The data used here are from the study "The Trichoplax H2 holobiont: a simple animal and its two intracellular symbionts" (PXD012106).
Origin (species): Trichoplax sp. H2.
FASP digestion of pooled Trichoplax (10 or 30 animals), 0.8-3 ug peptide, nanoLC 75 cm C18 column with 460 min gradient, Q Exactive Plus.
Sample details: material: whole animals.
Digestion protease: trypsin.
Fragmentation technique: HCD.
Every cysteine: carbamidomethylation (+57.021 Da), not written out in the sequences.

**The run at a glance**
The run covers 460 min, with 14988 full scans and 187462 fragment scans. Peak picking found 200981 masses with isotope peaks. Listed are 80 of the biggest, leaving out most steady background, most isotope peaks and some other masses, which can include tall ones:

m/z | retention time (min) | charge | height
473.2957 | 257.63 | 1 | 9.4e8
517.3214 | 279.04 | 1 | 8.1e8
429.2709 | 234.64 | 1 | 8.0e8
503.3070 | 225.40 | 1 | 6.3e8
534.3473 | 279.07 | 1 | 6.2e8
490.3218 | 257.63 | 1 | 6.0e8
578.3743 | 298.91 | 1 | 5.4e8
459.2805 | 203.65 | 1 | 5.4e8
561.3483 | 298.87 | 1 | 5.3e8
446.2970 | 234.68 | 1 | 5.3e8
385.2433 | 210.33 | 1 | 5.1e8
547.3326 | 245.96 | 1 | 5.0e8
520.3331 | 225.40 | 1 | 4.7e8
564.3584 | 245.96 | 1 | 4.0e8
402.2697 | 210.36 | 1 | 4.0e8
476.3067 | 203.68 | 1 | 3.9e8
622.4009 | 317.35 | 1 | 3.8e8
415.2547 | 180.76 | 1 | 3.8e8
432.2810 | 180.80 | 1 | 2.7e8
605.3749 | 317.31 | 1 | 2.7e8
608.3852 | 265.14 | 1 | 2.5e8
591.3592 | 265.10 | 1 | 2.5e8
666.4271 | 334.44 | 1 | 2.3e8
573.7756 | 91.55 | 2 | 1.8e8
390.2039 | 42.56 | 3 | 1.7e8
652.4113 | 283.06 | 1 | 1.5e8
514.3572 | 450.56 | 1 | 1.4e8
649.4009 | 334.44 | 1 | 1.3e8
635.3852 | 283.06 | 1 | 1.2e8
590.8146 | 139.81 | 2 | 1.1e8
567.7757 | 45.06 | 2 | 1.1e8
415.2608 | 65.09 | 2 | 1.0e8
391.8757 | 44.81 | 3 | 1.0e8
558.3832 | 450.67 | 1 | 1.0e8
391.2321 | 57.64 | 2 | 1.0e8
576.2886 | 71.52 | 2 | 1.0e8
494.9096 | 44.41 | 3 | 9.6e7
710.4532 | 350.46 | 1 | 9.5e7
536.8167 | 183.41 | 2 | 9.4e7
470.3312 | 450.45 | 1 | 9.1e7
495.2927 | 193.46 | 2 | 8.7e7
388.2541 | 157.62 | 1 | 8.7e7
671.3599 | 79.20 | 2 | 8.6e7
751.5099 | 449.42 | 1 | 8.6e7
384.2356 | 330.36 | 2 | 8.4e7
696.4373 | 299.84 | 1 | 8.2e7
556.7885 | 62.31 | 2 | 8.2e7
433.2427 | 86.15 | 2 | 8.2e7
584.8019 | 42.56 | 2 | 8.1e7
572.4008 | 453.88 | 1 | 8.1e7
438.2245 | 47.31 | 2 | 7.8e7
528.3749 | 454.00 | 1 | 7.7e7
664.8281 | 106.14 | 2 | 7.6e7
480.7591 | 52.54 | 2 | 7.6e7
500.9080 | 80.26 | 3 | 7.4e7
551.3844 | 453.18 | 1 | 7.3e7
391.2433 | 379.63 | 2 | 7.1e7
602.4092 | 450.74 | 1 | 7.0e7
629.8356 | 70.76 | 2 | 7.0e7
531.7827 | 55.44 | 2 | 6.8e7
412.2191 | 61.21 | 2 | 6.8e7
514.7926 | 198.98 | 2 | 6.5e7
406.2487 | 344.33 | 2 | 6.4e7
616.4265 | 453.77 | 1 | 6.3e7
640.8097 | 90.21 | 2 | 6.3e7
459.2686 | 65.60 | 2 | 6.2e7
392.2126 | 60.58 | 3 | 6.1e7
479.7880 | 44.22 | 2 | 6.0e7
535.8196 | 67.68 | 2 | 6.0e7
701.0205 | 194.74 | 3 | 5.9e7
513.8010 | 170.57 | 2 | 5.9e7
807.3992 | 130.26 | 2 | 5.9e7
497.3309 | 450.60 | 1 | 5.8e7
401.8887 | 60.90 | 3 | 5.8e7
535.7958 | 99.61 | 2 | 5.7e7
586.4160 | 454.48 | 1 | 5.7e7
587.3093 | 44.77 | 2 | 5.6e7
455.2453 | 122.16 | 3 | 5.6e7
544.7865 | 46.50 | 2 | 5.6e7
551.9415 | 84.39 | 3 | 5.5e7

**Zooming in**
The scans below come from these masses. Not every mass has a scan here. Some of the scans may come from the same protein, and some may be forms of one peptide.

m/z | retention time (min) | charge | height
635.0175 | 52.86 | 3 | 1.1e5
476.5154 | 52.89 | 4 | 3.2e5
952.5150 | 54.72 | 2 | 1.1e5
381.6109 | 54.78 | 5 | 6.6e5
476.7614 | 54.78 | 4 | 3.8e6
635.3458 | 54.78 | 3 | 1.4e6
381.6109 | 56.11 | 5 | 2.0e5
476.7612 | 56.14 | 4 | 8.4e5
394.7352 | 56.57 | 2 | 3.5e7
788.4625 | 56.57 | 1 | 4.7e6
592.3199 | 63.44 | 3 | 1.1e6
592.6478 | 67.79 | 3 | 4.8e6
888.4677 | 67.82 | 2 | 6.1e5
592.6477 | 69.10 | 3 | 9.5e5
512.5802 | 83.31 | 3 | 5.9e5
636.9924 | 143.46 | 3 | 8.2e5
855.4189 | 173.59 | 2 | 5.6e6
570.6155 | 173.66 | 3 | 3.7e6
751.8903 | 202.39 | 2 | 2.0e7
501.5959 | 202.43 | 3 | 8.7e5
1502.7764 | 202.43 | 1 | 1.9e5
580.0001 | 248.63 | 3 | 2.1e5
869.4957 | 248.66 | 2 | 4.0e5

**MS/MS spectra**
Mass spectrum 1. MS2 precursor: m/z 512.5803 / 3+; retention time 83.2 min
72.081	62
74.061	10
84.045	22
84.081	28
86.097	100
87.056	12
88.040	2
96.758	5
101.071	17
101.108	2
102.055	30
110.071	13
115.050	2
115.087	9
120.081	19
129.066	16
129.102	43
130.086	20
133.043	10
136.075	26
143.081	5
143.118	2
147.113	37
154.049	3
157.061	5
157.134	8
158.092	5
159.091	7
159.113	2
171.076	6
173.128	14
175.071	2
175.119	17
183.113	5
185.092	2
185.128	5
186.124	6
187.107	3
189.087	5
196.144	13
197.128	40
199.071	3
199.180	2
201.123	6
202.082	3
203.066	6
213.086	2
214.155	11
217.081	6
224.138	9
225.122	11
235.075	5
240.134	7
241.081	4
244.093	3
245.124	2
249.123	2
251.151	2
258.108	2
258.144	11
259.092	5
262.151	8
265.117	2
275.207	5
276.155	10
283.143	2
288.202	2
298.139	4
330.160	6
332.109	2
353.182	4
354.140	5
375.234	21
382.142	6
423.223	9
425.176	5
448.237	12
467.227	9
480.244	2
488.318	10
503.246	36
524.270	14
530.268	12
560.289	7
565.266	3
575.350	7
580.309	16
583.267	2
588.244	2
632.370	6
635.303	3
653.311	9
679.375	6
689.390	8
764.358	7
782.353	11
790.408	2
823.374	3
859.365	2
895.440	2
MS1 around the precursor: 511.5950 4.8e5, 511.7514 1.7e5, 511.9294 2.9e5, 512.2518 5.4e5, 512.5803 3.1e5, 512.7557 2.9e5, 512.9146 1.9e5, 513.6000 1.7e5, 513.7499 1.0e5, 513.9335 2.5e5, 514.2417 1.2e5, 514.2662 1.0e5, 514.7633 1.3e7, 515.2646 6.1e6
Hits: {"VSEHAYCGGSLISR": "99%"}
Peak annotations: 175.119 (y1) | 262.151 (y2) | 375.234 (y3) | 488.318 (y4) | 575.350 (y5) | 632.370 (y6) | 689.390 (y7) | 187.107 (b2) | 158.092 (y1-NH3) | 245.124 (y2-NH3) | 298.139 (b3-H2O) | 159.113 (a2) | 202.082 (internal-GGS) | 240.134 (internal-GSL-H2O) | 258.144 (internal-GSL) | 354.140 (internal-SEH) | 425.176 (internal-SEHA) | 72.081 (immonium V) | 84.045 (immonium E-H2O) | 86.097 (immonium L/I) | 102.055 (immonium E) | 110.071 (immonium H) | 133.043 (immonium C(cam)) | 136.075 (immonium Y)
Probable second peptide in the scan: QLEETFEK, charge 2, m/z 512.25; its peaks: 147.113 (y1) | 276.155 (y2) | 423.223 (y3) | 524.270 (y4) | 653.311 (y5) | 782.353 (y6) | 895.440 (y7)

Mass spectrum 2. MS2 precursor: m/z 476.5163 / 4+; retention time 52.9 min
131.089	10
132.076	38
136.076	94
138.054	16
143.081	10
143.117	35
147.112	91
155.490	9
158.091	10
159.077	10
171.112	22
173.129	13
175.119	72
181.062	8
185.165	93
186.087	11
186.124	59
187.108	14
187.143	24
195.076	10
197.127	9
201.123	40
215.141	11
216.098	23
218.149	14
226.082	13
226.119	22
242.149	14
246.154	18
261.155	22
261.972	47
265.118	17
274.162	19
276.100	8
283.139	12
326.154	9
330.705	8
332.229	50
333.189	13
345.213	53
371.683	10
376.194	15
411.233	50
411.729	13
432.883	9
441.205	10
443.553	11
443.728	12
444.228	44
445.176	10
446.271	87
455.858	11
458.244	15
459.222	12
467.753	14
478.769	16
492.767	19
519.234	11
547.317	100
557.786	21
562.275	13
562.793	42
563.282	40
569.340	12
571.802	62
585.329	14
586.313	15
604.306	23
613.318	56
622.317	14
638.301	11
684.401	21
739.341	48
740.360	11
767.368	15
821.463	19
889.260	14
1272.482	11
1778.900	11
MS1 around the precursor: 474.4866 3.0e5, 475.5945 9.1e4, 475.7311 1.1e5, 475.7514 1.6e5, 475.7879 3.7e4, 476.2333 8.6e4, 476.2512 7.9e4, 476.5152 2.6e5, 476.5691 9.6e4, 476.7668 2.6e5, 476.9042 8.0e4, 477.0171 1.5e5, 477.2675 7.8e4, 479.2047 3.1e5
Hits: {"KGQTAVVHYTGTLTNGKK": "99%"}
Peak annotations: 147.112 (y1) | 332.229 (y3) | 446.271 (y4) | 547.317 (y5) | 274.162 (y5^2+) | 330.705 (y6^2+) | 186.124 (b2) | 585.329 (b6) | 684.401 (b7) | 821.463 (b8) | 411.233 (b8^2+) | 492.767 (b9^2+) | 571.802 (b11^2+) | 622.317 (b12^2+) | 586.313 (b17^3+) | 562.793 (b11-H2O^2+) | 563.282 (b11-NH3^2+) | 613.318 (b12-H2O^2+) | 143.117 (internal-AV-CO) | 158.091 (internal-GQ-CO) | 159.077 (internal-TG) | 171.112 (internal-AV) | 186.087 (internal-GQ) | 216.098 (internal-TN) | 265.118 (internal-YT) | 136.076 (immonium Y)

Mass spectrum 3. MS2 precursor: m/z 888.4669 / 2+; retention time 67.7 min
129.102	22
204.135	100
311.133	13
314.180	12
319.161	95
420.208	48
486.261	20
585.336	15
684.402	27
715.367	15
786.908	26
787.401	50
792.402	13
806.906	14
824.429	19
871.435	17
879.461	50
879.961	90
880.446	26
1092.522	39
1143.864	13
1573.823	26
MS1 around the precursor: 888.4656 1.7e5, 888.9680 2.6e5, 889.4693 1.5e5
Relative to scan 2, this peptide measures about 127.12 Da lighter. Recurring here: that scan's b6 and b7. Shifted by that mass: that scan's y4 to 319.161 (y3 here), y5 to 420.208 (y4 here).
Hits: {"KGQTAVVHYTGTLTN(deam)GK": "99%"}
Peak annotations: 204.135 (y2) | 319.161 (y3) | 420.208 (y4) | 792.402 (y8) | 1092.522 (y10) | 824.429 (y16^2+) | 314.180 (b3) | 486.261 (b5) | 585.336 (b6) | 684.402 (b7) | 786.908 (b15^2+) | 129.102 (y1-H2O) | 787.401 (y15-NH3^2+) | 806.906 (b16-NH3^2+) | 879.461 (parent-H2O^2+) | 879.961 (parent-NH3^2+)

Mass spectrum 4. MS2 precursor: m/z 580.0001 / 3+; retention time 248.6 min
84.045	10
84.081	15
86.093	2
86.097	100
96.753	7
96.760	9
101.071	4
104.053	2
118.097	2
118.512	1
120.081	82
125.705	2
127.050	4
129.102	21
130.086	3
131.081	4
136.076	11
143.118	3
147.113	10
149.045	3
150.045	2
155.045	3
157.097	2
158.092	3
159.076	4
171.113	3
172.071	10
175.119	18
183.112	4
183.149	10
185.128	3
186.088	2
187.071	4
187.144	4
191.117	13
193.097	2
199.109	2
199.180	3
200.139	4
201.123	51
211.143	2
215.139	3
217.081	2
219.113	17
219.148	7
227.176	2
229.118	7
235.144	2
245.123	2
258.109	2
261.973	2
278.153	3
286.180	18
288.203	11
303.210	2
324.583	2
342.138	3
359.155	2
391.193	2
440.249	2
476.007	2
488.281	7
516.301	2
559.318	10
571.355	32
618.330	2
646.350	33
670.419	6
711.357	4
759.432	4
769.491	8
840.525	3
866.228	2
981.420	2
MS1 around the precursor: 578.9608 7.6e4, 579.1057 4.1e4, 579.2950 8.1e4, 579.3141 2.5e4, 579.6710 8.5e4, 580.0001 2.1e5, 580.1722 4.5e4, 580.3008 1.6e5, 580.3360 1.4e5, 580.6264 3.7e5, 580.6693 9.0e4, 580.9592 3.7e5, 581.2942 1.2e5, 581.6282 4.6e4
Hits: {"GNTSPTLQVAVVPIVSR": "90%"}
Peak annotations: 175.119 (y1) | 571.355 (y5) | 286.180 (y5^2+) | 670.419 (y6) | 769.491 (y7) | 840.525 (y8) | 172.071 (b2) | 158.092 (y1-NH3) | 155.045 (b2-NH3) | 342.138 (b4-H2O) | 245.123 (a3) | 440.249 (internal-PTLQ) | 84.045 (immonium Q-NH3) | 86.097 (immonium L/I) | 101.071 (immonium Q)

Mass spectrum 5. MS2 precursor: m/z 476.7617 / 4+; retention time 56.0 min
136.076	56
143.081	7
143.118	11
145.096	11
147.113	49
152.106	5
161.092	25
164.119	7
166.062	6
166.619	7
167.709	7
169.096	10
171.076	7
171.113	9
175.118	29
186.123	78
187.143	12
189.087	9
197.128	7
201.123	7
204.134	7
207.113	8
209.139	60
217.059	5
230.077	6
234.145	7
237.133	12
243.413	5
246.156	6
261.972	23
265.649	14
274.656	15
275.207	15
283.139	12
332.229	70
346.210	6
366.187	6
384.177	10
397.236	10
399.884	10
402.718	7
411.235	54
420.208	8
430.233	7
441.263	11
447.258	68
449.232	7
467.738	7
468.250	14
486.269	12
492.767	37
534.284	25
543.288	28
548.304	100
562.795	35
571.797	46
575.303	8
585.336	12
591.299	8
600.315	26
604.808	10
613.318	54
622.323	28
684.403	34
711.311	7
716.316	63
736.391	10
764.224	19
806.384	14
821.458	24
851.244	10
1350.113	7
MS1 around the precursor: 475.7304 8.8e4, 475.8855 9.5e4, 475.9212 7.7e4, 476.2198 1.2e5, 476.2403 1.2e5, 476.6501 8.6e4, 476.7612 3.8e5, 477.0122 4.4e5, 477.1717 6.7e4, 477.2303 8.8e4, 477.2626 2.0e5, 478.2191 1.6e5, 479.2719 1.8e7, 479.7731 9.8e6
Compared with scan 2, the neutral mass is about 0.98 Da heavier. Shared peaks include that scan's b7, b8, b8^2+, b9^2+, b11^2+, b12^2+, y1 and y3. Moved by the same mass, divided by the ion's charge: that scan's y4 to 447.258, y5 to 548.304, y5^2+ to 274.656.
Hits: {"KGQTAVVHYTGTLTN(deam)GKK": "90%"}
Peak annotations: 147.113 (y1) | 275.207 (y2) | 332.229 (y3) | 166.619 (y3^2+) | 447.258 (y4) | 548.304 (y5) | 274.656 (y5^2+) | 186.123 (b2) | 486.269 (b5) | 585.336 (b6) | 684.403 (b7) | 821.458 (b8) | 411.235 (b8^2+) | 492.767 (b9^2+) | 543.288 (b10^2+) | 571.797 (b11^2+) | 622.323 (b12^2+) | 430.233 (y4-NH3) | 265.649 (y5-H2O^2+) | 736.391 (y14-H2O^2+) | 169.096 (b2-NH3) | 468.250 (b5-H2O) | 402.718 (b8-NH3^2+) | 534.284 (b10-H2O^2+) | 562.795 (b11-H2O^2+) | 613.318 (b12-H2O^2+) | 143.118 (internal-AV-CO) | 171.113 (internal-AV) | 209.139 (internal-VH-CO) | 237.133 (internal-VH) | 136.076 (immonium Y)

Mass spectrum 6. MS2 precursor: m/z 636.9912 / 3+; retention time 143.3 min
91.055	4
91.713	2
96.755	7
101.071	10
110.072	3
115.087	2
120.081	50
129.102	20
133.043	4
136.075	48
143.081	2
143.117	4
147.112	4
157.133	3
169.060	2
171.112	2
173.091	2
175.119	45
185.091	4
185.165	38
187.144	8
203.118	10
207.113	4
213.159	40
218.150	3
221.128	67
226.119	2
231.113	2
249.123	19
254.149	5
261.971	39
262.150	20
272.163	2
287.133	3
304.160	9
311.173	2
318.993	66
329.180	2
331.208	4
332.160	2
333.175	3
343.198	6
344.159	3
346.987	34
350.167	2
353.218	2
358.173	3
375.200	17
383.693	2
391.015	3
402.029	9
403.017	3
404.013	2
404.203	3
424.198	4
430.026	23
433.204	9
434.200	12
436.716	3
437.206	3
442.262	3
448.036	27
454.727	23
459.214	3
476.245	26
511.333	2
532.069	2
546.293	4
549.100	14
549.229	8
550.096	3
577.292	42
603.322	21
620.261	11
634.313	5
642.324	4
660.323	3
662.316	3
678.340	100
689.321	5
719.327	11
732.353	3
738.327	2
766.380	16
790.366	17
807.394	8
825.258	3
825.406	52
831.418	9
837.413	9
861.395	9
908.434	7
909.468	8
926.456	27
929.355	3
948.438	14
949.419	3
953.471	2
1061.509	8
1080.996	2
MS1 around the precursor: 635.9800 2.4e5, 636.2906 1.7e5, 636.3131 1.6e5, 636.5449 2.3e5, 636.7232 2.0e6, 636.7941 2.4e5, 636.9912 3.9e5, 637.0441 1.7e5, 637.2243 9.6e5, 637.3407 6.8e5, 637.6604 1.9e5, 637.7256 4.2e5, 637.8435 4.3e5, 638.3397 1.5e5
Hits: {"AKLICPPEYAYGSQGVR": "90%"}
Peak annotations: 175.119 (y1) | 331.208 (y3) | 546.293 (y5) | 603.322 (y6) | 766.380 (y7) | 383.693 (y7^2+) | 837.413 (y8) | 662.316 (y12^2+) | 909.468 (b8) | 790.366 (y14-NH3^2+) | 101.071 (immonium Q) | 133.043 (immonium C(cam)) | 136.075 (immonium Y)

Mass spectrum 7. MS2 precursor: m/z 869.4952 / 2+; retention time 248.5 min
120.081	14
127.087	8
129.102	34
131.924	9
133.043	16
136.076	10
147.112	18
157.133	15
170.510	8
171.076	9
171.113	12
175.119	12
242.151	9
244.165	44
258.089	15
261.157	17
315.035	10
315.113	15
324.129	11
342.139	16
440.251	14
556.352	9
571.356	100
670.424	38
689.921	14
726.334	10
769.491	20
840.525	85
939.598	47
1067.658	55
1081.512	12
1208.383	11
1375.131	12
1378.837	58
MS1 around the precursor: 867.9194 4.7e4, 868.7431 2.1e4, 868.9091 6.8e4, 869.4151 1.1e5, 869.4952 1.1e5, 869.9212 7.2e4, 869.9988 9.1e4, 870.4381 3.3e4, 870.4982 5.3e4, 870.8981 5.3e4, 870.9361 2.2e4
Same neutral mass as scan 4, at another charge and at about the same time. Recurring here: scan 4's y1, y5, y6, y7 and y8.
Hits: {"GNTSPTLQVAVVPIVSR": "99%"}
Peak annotations: 175.119 (y1) | 571.356 (y5) | 670.424 (y6) | 769.491 (y7) | 840.525 (y8) | 939.598 (y9) | 1067.658 (y10) | 1378.837 (y13) | 689.921 (y13^2+) | 342.139 (b4-H2O) | 171.113 (internal-VA) | 242.151 (internal-LQ) | 440.251 (internal-PTLQ)

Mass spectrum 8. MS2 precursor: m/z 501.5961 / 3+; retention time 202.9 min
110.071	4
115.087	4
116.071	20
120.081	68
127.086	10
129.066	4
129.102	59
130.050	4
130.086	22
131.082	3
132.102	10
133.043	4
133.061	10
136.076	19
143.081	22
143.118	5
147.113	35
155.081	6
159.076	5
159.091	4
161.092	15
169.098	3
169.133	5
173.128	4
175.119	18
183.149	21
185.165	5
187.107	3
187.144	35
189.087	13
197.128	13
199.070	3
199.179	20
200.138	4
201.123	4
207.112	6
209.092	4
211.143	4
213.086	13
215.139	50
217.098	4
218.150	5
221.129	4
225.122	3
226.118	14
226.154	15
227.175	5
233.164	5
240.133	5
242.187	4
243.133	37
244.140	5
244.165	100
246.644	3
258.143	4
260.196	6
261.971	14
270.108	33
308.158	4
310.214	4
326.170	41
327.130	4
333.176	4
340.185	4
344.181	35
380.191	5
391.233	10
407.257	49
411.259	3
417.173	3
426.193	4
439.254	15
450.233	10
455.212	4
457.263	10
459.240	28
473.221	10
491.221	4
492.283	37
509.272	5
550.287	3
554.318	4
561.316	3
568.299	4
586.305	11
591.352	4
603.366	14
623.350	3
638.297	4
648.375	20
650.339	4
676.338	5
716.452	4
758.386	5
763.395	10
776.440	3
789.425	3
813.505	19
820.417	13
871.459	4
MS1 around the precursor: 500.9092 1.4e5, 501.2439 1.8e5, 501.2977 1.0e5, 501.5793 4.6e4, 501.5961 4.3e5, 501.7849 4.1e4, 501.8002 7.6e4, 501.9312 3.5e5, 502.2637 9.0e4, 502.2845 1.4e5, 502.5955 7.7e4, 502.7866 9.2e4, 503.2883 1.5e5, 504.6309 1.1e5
Hits: {"IETIEPGDGVTFPK": "99%"}
Peak annotations: 147.113 (y1) | 244.165 (y2) | 391.233 (y3) | 492.283 (y4) | 246.644 (y4^2+) | 591.352 (y5) | 648.375 (y6) | 763.395 (y7) | 820.417 (y8) | 459.240 (y9^2+) | 243.133 (b2) | 344.181 (b3) | 457.263 (b4) | 586.305 (b5) | 129.102 (y1-H2O) | 130.086 (y1-NH3) | 226.154 (y2-H2O) | 450.233 (y9-H2O^2+) | 225.122 (b2-H2O) | 326.170 (b3-H2O) | 439.254 (b4-H2O) | 568.299 (b5-H2O) | 215.139 (a2) | 127.086 (internal-PG-CO) | 155.081 (internal-PG) | 173.128 (internal-VT-CO) | 201.123 (internal-VT) | 240.133 (internal-GVT-H2O) | 258.143 (internal-GVT) | 270.108 (internal-PGD) | 327.130 (internal-PGDG) | 340.185 (internal-IEP) | 473.221 (internal-ETIE) | 120.081 (immonium F)

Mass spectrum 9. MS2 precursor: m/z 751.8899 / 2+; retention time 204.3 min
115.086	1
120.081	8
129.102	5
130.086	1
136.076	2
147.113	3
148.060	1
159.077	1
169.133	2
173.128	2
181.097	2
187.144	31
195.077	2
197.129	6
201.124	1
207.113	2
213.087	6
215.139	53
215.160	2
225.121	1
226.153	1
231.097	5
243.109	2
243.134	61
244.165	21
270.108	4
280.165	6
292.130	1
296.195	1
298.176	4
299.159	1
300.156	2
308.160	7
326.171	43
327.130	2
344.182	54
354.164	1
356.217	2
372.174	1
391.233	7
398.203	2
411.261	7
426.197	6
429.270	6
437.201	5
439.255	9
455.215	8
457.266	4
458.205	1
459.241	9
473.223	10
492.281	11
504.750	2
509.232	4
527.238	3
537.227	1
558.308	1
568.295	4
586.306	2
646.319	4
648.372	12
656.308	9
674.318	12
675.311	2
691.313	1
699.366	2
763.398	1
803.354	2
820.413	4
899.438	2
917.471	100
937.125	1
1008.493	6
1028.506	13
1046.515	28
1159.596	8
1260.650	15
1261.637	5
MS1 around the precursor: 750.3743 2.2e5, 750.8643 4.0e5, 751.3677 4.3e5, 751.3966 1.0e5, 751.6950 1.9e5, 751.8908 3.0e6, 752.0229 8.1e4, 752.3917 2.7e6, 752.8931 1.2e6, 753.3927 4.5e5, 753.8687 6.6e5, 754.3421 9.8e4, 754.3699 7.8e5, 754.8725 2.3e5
Same neutral mass as scan 8, in a different charge state. Shared peaks include that scan's y1, y2, y3, y4, y6, y7, y8 and y9^2+.
Hits: {"IETIEPGDGVTFPK": "99%"}
Peak annotations: 147.113 (y1) | 244.165 (y2) | 391.233 (y3) | 492.281 (y4) | 648.372 (y6) | 763.398 (y7) | 820.413 (y8) | 917.471 (y9) | 459.241 (y9^2+) | 1046.515 (y10) | 1159.596 (y11) | 1260.650 (y12) | 243.134 (b2) | 344.182 (b3) | 457.266 (b4) | 586.306 (b5) | 129.102 (y1-H2O) | 130.086 (y1-NH3) | 226.153 (y2-H2O) | 1028.506 (y10-H2O) | 225.121 (b2-H2O) | 326.171 (b3-H2O) | 439.255 (b4-H2O) | 568.295 (b5-H2O) | 215.139 (a2) | 429.270 (a4) | 173.128 (internal-VT-CO) | 201.124 (internal-VT) | 213.087 (internal-ET-H2O) | 231.097 (internal-ET) | 270.108 (internal-PGD) | 327.130 (internal-PGDG) | 426.197 (internal-PGDGV) | 473.223 (internal-ETIE) | 120.081 (immonium F)

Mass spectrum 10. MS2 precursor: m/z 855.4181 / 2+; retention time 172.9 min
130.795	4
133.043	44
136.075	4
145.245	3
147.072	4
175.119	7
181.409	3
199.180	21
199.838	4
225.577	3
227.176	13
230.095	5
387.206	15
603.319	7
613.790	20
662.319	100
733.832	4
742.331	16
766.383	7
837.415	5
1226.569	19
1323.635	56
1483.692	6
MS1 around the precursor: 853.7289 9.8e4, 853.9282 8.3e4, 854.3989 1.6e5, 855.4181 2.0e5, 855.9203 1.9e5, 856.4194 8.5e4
Compared with scan 6, the neutral mass is about 199.13 Da lighter. Recurring here: scan 6's y1, y6, y7, y8 and y12^2+.
Hits: {"LICPPEYAYGSQGVR": "99%"}
Peak annotations: 175.119 (y1) | 603.319 (y6) | 766.383 (y7) | 837.415 (y8) | 1226.569 (y11) | 613.790 (y11^2+) | 1323.635 (y12) | 662.319 (y12^2+) | 1483.692 (y13) | 742.331 (y13^2+) | 227.176 (b2) | 387.206 (b3) | 733.832 (y13-NH3^2+) | 199.180 (a2) | 133.043 (immonium C(cam)) | 136.075 (immonium Y)

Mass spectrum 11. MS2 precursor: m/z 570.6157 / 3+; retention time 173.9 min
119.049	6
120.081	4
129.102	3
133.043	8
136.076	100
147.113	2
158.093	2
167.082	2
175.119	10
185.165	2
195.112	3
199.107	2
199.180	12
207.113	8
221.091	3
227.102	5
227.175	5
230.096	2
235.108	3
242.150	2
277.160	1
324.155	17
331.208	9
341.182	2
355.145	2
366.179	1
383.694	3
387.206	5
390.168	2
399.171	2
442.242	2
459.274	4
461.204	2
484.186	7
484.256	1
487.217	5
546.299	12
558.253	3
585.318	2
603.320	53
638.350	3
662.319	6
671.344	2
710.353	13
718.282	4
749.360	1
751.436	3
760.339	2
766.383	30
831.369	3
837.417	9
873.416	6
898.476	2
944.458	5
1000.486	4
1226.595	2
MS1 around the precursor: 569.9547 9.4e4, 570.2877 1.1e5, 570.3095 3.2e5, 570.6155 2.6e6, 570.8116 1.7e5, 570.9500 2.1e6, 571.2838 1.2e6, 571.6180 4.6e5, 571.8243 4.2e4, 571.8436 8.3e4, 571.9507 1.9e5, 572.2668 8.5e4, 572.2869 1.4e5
Same neutral mass as scan 10, in a different charge state. Shared peaks include that scan's b2, b3, y1, y6, y7, y8 and y12^2+.
Hits: {"LICPPEYAYGSQGVR": "99%"}
Peak annotations: 175.119 (y1) | 331.208 (y3) | 546.299 (y5) | 603.320 (y6) | 766.383 (y7) | 383.694 (y7^2+) | 837.417 (y8) | 1000.486 (y9) | 662.319 (y12^2+) | 227.175 (b2) | 387.206 (b3) | 484.256 (b4) | 710.353 (b6) | 873.416 (b7) | 944.458 (b8) | 158.093 (y1-NH3) | 442.242 (y4-NH3) | 749.360 (y7-NH3) | 199.180 (a2) | 195.112 (internal-PP) | 199.107 (internal-PE-CO) | 207.113 (internal-YA-CO) | 221.091 (internal-YG) | 227.102 (internal-PE) | 235.108 (internal-YA) | 324.155 (internal-PPE) | 355.145 (internal-CPP) | 390.168 (internal-PEY) | 461.204 (internal-PEYA) | 484.186 (internal-CPPE) | 487.217 (internal-PPEY) | 558.253 (internal-PPEYA) | 133.043 (immonium C(cam)) | 136.076 (immonium Y)

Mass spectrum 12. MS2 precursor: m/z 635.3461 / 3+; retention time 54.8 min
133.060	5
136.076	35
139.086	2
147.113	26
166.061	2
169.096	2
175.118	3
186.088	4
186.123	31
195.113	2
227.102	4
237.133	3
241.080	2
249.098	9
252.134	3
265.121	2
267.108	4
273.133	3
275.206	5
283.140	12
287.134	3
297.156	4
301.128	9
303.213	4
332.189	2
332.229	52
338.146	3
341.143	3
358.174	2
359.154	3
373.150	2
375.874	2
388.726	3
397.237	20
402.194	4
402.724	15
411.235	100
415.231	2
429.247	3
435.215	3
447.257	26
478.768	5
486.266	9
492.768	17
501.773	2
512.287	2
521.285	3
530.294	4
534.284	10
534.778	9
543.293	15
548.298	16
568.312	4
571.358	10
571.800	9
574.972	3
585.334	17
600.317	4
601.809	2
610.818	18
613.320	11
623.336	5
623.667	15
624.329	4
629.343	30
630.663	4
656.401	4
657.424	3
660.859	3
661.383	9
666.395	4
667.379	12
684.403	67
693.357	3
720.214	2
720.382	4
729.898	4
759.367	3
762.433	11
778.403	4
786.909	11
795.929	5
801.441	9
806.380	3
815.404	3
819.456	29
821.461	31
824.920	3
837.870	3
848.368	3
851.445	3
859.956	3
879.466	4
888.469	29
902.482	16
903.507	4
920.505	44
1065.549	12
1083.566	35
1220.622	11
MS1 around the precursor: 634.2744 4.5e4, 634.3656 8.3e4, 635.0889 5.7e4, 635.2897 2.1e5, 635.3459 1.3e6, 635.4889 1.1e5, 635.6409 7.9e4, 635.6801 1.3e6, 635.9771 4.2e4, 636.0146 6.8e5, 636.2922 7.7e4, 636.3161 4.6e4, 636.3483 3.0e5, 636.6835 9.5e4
The same neutral mass as scan 5, in a different charge state. The peaks in common include that scan's b9^2+, b10^2+, b11^2+, y1, y2, y3, y4 and y5.
Hits: {"KGQTAVVHYTGTLTN(deam)GKK": "99%"}
Peak annotations: 147.113 (y1) | 275.206 (y2) | 332.229 (y3) | 447.257 (y4) | 548.298 (y5) | 661.383 (y6) | 762.433 (y7) | 819.456 (y8) | 920.505 (y9) | 1083.566 (y10) | 1220.622 (y11) | 610.818 (y11^2+) | 795.929 (y15^2+) | 859.956 (y16^2+) | 888.469 (y17^2+) | 186.123 (b2) | 415.231 (b4) | 486.266 (b5) | 585.334 (b6) | 684.403 (b7) | 821.461 (b8) | 411.235 (b8^2+) | 492.768 (b9^2+) | 543.293 (b10^2+) | 571.800 (b11^2+) | 786.909 (b15^2+) | 815.404 (b16^2+) | 879.466 (b17^2+) | 429.247 (y4-H2O) | 530.294 (y5-H2O) | 801.441 (y8-H2O) | 902.482 (y9-H2O) | 1065.549 (y10-H2O) | 601.809 (y11-H2O^2+) | 851.445 (y16-NH3^2+) | 169.096 (b2-NH3) | 297.156 (b3-NH3) | 568.312 (b6-NH3) | 666.395 (b7-H2O) | 667.379 (b7-NH3) | 402.724 (b8-NH3^2+) | 534.284 (b10-H2O^2+) | 534.778 (b10-NH3^2+) | 613.320 (b12-H2O^2+) | 720.382 (b14-H2O^2+) | 629.343 (parent-H2O^3+) | 186.088 (internal-GQ) | 237.133 (internal-VH) | 273.133 (internal-HY-CO) | 287.134 (internal-GQT) | 301.128 (internal-HY) | 358.174 (internal-GQTA) | 136.076 (immonium Y)

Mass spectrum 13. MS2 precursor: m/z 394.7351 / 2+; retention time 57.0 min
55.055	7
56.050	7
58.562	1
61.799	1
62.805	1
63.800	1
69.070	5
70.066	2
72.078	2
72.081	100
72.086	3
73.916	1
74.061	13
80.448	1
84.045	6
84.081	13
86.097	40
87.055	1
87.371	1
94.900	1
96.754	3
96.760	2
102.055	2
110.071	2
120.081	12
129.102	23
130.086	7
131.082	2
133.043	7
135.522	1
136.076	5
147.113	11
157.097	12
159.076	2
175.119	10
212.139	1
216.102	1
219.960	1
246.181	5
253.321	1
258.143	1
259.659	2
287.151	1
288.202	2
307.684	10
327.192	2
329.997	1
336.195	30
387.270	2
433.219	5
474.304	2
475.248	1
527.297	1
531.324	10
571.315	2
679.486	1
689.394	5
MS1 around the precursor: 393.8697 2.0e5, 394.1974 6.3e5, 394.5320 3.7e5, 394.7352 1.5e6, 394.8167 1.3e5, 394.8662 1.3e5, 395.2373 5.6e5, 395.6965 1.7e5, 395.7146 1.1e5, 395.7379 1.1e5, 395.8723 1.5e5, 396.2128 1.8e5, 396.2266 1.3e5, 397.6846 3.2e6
Hits: {"VGTGSVIR": "99%"}
Peak annotations: 175.119 (y1) | 288.202 (y2) | 387.270 (y3) | 474.304 (y4) | 531.324 (y5) | 689.394 (y7) | 157.097 (b2) | 258.143 (b3) | 307.684 (y6-H2O^2+) | 336.195 (y7-H2O^2+) | 129.102 (a2) | 131.082 (internal-GT-CO) | 159.076 (internal-GT) | 72.081 (immonium V) | 74.061 (immonium T) | 86.097 (immonium L/I)

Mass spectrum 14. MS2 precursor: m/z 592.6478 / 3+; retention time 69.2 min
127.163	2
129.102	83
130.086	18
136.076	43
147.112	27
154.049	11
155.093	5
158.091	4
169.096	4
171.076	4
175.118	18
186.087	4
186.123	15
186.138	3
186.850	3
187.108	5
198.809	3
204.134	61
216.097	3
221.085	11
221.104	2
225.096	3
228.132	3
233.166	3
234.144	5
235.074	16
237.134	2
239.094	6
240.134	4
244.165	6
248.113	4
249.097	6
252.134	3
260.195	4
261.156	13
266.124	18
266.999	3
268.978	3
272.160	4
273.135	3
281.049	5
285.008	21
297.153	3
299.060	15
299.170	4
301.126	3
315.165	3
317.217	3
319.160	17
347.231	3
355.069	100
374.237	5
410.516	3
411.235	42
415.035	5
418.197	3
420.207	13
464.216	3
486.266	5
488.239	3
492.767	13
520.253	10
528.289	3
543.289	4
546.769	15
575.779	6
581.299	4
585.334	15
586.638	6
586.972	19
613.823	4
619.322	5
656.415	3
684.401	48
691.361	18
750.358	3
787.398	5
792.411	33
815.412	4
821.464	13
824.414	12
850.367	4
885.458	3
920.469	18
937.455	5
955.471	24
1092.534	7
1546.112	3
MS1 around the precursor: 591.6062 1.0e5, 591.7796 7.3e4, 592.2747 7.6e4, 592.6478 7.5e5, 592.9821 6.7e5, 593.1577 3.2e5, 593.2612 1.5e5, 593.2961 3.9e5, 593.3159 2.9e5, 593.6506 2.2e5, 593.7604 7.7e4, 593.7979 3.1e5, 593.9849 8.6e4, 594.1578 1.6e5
The same neutral mass as scan 3, in a different charge state, but 2 min later. Shared peaks include that scan's b6, b7, y2, y3, y4, y8, y10 and y16^2+.
Hits: {"KGQTAVVHYTGTLTN(deam)GK": "99%"}
Peak annotations: 147.112 (y1) | 204.134 (y2) | 319.160 (y3) | 420.207 (y4) | 691.361 (y7) | 792.411 (y8) | 955.471 (y9) | 1092.534 (y10) | 546.769 (y10^2+) | 824.414 (y16^2+) | 186.123 (b2) | 486.266 (b5) | 585.334 (b6) | 684.401 (b7) | 821.464 (b8) | 411.235 (b8^2+) | 492.767 (b9^2+) | 543.289 (b10^2+) | 815.412 (b16^2+) | 129.102 (y1-H2O) | 130.086 (y1-NH3) | 187.108 (y2-NH3) | 937.455 (y9-H2O) | 787.398 (y15-NH3^2+) | 169.096 (b2-NH3) | 297.153 (b3-NH3) | 586.638 (parent-H2O^3+) | 586.972 (parent-NH3^3+) | 158.091 (internal-GQ-CO) | 186.087 (internal-GQ) | 237.134 (internal-VH) | 272.160 (internal-TAV) | 136.076 (immonium Y)

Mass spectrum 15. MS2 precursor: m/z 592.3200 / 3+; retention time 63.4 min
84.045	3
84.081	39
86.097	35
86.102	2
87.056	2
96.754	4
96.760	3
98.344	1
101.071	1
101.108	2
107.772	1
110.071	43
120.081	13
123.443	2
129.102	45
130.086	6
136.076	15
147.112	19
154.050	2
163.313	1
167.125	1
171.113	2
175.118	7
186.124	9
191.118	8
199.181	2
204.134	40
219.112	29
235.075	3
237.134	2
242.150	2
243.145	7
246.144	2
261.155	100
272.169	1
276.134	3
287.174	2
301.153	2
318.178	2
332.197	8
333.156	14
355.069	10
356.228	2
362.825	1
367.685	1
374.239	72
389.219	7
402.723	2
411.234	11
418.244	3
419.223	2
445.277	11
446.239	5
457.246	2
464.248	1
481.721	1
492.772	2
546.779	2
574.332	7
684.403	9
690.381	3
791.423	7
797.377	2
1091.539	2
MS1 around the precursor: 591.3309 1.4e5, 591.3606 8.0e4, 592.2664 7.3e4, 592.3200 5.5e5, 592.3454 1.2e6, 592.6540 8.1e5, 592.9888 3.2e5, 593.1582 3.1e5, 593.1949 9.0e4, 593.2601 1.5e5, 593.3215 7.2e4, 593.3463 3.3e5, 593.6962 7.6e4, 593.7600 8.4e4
Compared with scan 3, this peptide measures about 0.98 Da lighter. The peaks in common include that scan's b7 and y2. Shifted by that mass: scan 3's y3 to 318.178, y4 to 419.223, y8 to 791.423, y10 to 1091.539.
Hits: {"KGQTAVVHYTGTLTNGK": "99%"}
Peak annotations: 147.112 (y1) | 204.134 (y2) | 318.178 (y3) | 419.223 (y4) | 690.381 (y7) | 791.423 (y8) | 1091.539 (y10) | 186.124 (b2) | 684.403 (b7) | 411.234 (b8^2+) | 492.772 (b9^2+) | 129.102 (y1-H2O) | 130.086 (y1-NH3) | 301.153 (y3-NH3) | 402.723 (b8-NH3^2+) | 101.108 (a1) | 84.045 (immonium Q-NH3) | 84.081 (immonium K-NH3) | 86.097 (immonium L/I) | 87.056 (immonium N) | 101.071 (immonium Q) | 110.071 (immonium H) | 136.076 (immonium Y)

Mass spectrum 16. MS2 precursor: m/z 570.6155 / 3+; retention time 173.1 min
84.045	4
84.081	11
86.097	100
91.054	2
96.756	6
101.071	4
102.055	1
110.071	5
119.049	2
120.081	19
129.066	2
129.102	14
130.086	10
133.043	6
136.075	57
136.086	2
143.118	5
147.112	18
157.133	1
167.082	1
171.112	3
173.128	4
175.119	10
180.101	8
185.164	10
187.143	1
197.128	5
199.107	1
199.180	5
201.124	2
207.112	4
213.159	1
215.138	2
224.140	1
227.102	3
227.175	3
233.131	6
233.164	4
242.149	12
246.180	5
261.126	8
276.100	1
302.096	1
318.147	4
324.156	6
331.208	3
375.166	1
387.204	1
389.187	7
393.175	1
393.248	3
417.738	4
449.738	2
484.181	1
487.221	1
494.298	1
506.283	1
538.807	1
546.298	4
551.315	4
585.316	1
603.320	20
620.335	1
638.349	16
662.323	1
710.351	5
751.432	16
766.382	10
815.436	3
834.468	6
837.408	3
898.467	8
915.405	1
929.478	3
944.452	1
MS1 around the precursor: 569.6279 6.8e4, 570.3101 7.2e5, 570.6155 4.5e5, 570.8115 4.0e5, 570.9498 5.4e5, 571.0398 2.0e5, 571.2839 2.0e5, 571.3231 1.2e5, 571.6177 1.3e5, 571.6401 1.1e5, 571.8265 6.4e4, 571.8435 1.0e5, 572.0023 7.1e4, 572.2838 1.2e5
The same precursor as scan 11. Recurring here: that scan's b6, b8, y1, y3, y5, y6, y7 and y12^2+.
Hits: {"LICPPEYAYGSQGVR": "99%"}
Peak annotations: 175.119 (y1) | 331.208 (y3) | 546.298 (y5) | 603.320 (y6) | 766.382 (y7) | 662.323 (y12^2+) | 227.175 (b2) | 387.204 (b3) | 710.351 (b6) | 944.452 (b8) | 199.180 (a2) | 199.107 (internal-PE-CO) | 227.102 (internal-PE) | 324.156 (internal-PPE) | 484.181 (internal-CPPE) | 487.221 (internal-PPEY) | 84.045 (immonium E-H2O) | 86.097 (immonium L/I) | 101.071 (immonium Q) | 102.055 (immonium E) | 133.043 (immonium C(cam)) | 136.075 (immonium Y)
Probable second peptide in the scan: AGIM(ox)LSGTFVK, charge 2, m/z 570.31; its peaks: 129.066 (b2) | 147.112 (y1) | 242.149 (b3) | 246.180 (y2) | 389.187 (b4) | 393.248 (y3) | 494.298 (y4) | 551.315 (y5) | 638.349 (y6) | 751.432 (y7) | 898.467 (y8)

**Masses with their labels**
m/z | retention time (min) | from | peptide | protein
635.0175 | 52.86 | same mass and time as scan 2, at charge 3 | KGQTAVVHYTGTLTNGKK | peptidylprolyl isomerase (B3S1U6)
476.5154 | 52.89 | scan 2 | KGQTAVVHYTGTLTNGKK | peptidylprolyl isomerase (B3S1U6)
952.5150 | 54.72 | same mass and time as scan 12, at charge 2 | KGQTAVVHYTGTLTN(deam)GKK | peptidylprolyl isomerase (B3S1U6)
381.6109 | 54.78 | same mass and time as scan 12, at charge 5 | KGQTAVVHYTGTLTN(deam)GKK | peptidylprolyl isomerase (B3S1U6)
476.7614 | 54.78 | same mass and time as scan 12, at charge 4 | KGQTAVVHYTGTLTN(deam)GKK | peptidylprolyl isomerase (B3S1U6)
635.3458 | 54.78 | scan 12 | KGQTAVVHYTGTLTN(deam)GKK | peptidylprolyl isomerase (B3S1U6)
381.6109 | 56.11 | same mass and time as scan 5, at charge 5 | KGQTAVVHYTGTLTN(deam)GKK | peptidylprolyl isomerase (B3S1U6)
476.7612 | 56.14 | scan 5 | KGQTAVVHYTGTLTN(deam)GKK | peptidylprolyl isomerase (B3S1U6)
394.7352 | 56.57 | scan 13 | VGTGSVIR | peptidylprolyl isomerase (B3S1U6)
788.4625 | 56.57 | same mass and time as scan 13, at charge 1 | VGTGSVIR | peptidylprolyl isomerase (B3S1U6)
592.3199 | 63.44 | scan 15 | KGQTAVVHYTGTLTNGK | peptidylprolyl isomerase (B3S1U6)
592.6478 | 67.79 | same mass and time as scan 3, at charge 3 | KGQTAVVHYTGTLTN(deam)GK | peptidylprolyl isomerase (B3S1U6)
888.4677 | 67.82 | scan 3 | KGQTAVVHYTGTLTN(deam)GK | peptidylprolyl isomerase (B3S1U6)
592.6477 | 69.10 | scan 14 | KGQTAVVHYTGTLTN(deam)GK | peptidylprolyl isomerase (B3S1U6)
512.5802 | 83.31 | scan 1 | VSEHAYCGGSLISR | Peptidase S1 domain-containing protein (B3RZF9)
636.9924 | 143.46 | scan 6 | AKLICPPEYAYGSQGVR | peptidylprolyl isomerase (B3S1U6)
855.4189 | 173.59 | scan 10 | LICPPEYAYGSQGVR | peptidylprolyl isomerase (B3S1U6)
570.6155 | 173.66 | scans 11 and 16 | LICPPEYAYGSQGVR | peptidylprolyl isomerase (B3S1U6)
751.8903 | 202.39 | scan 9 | IETIEPGDGVTFPK | peptidylprolyl isomerase (B3S1U6)
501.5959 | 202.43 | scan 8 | IETIEPGDGVTFPK | peptidylprolyl isomerase (B3S1U6)
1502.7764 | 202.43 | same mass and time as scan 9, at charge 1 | IETIEPGDGVTFPK | peptidylprolyl isomerase (B3S1U6)
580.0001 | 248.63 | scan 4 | GNTSPTLQVAVVPIVSR | Peptidase S1 domain-containing protein (B3RZF9)
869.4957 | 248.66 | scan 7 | GNTSPTLQVAVVPIVSR | Peptidase S1 domain-containing protein (B3RZF9)

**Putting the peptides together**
- Scans 1, 4 and 7: 2 peptides of Peptidase S1 domain-containing protein (TRIADDRAFT_26286, B3RZF9, Trichoplax adhaerens). These scans cover residues 32-45 and 148-164 of its 253 residues.
- Scans 2, 3, 5, 6, 8, 9, 10, 11, 12, 13, 14, 15 and 16: 6 peptides of peptidylprolyl isomerase (TRIADDRAFT_50462, B3S1U6, Trichoplax adhaerens). These scans cover residues 7-38, 53-60 and 75-91 of its 113 residues.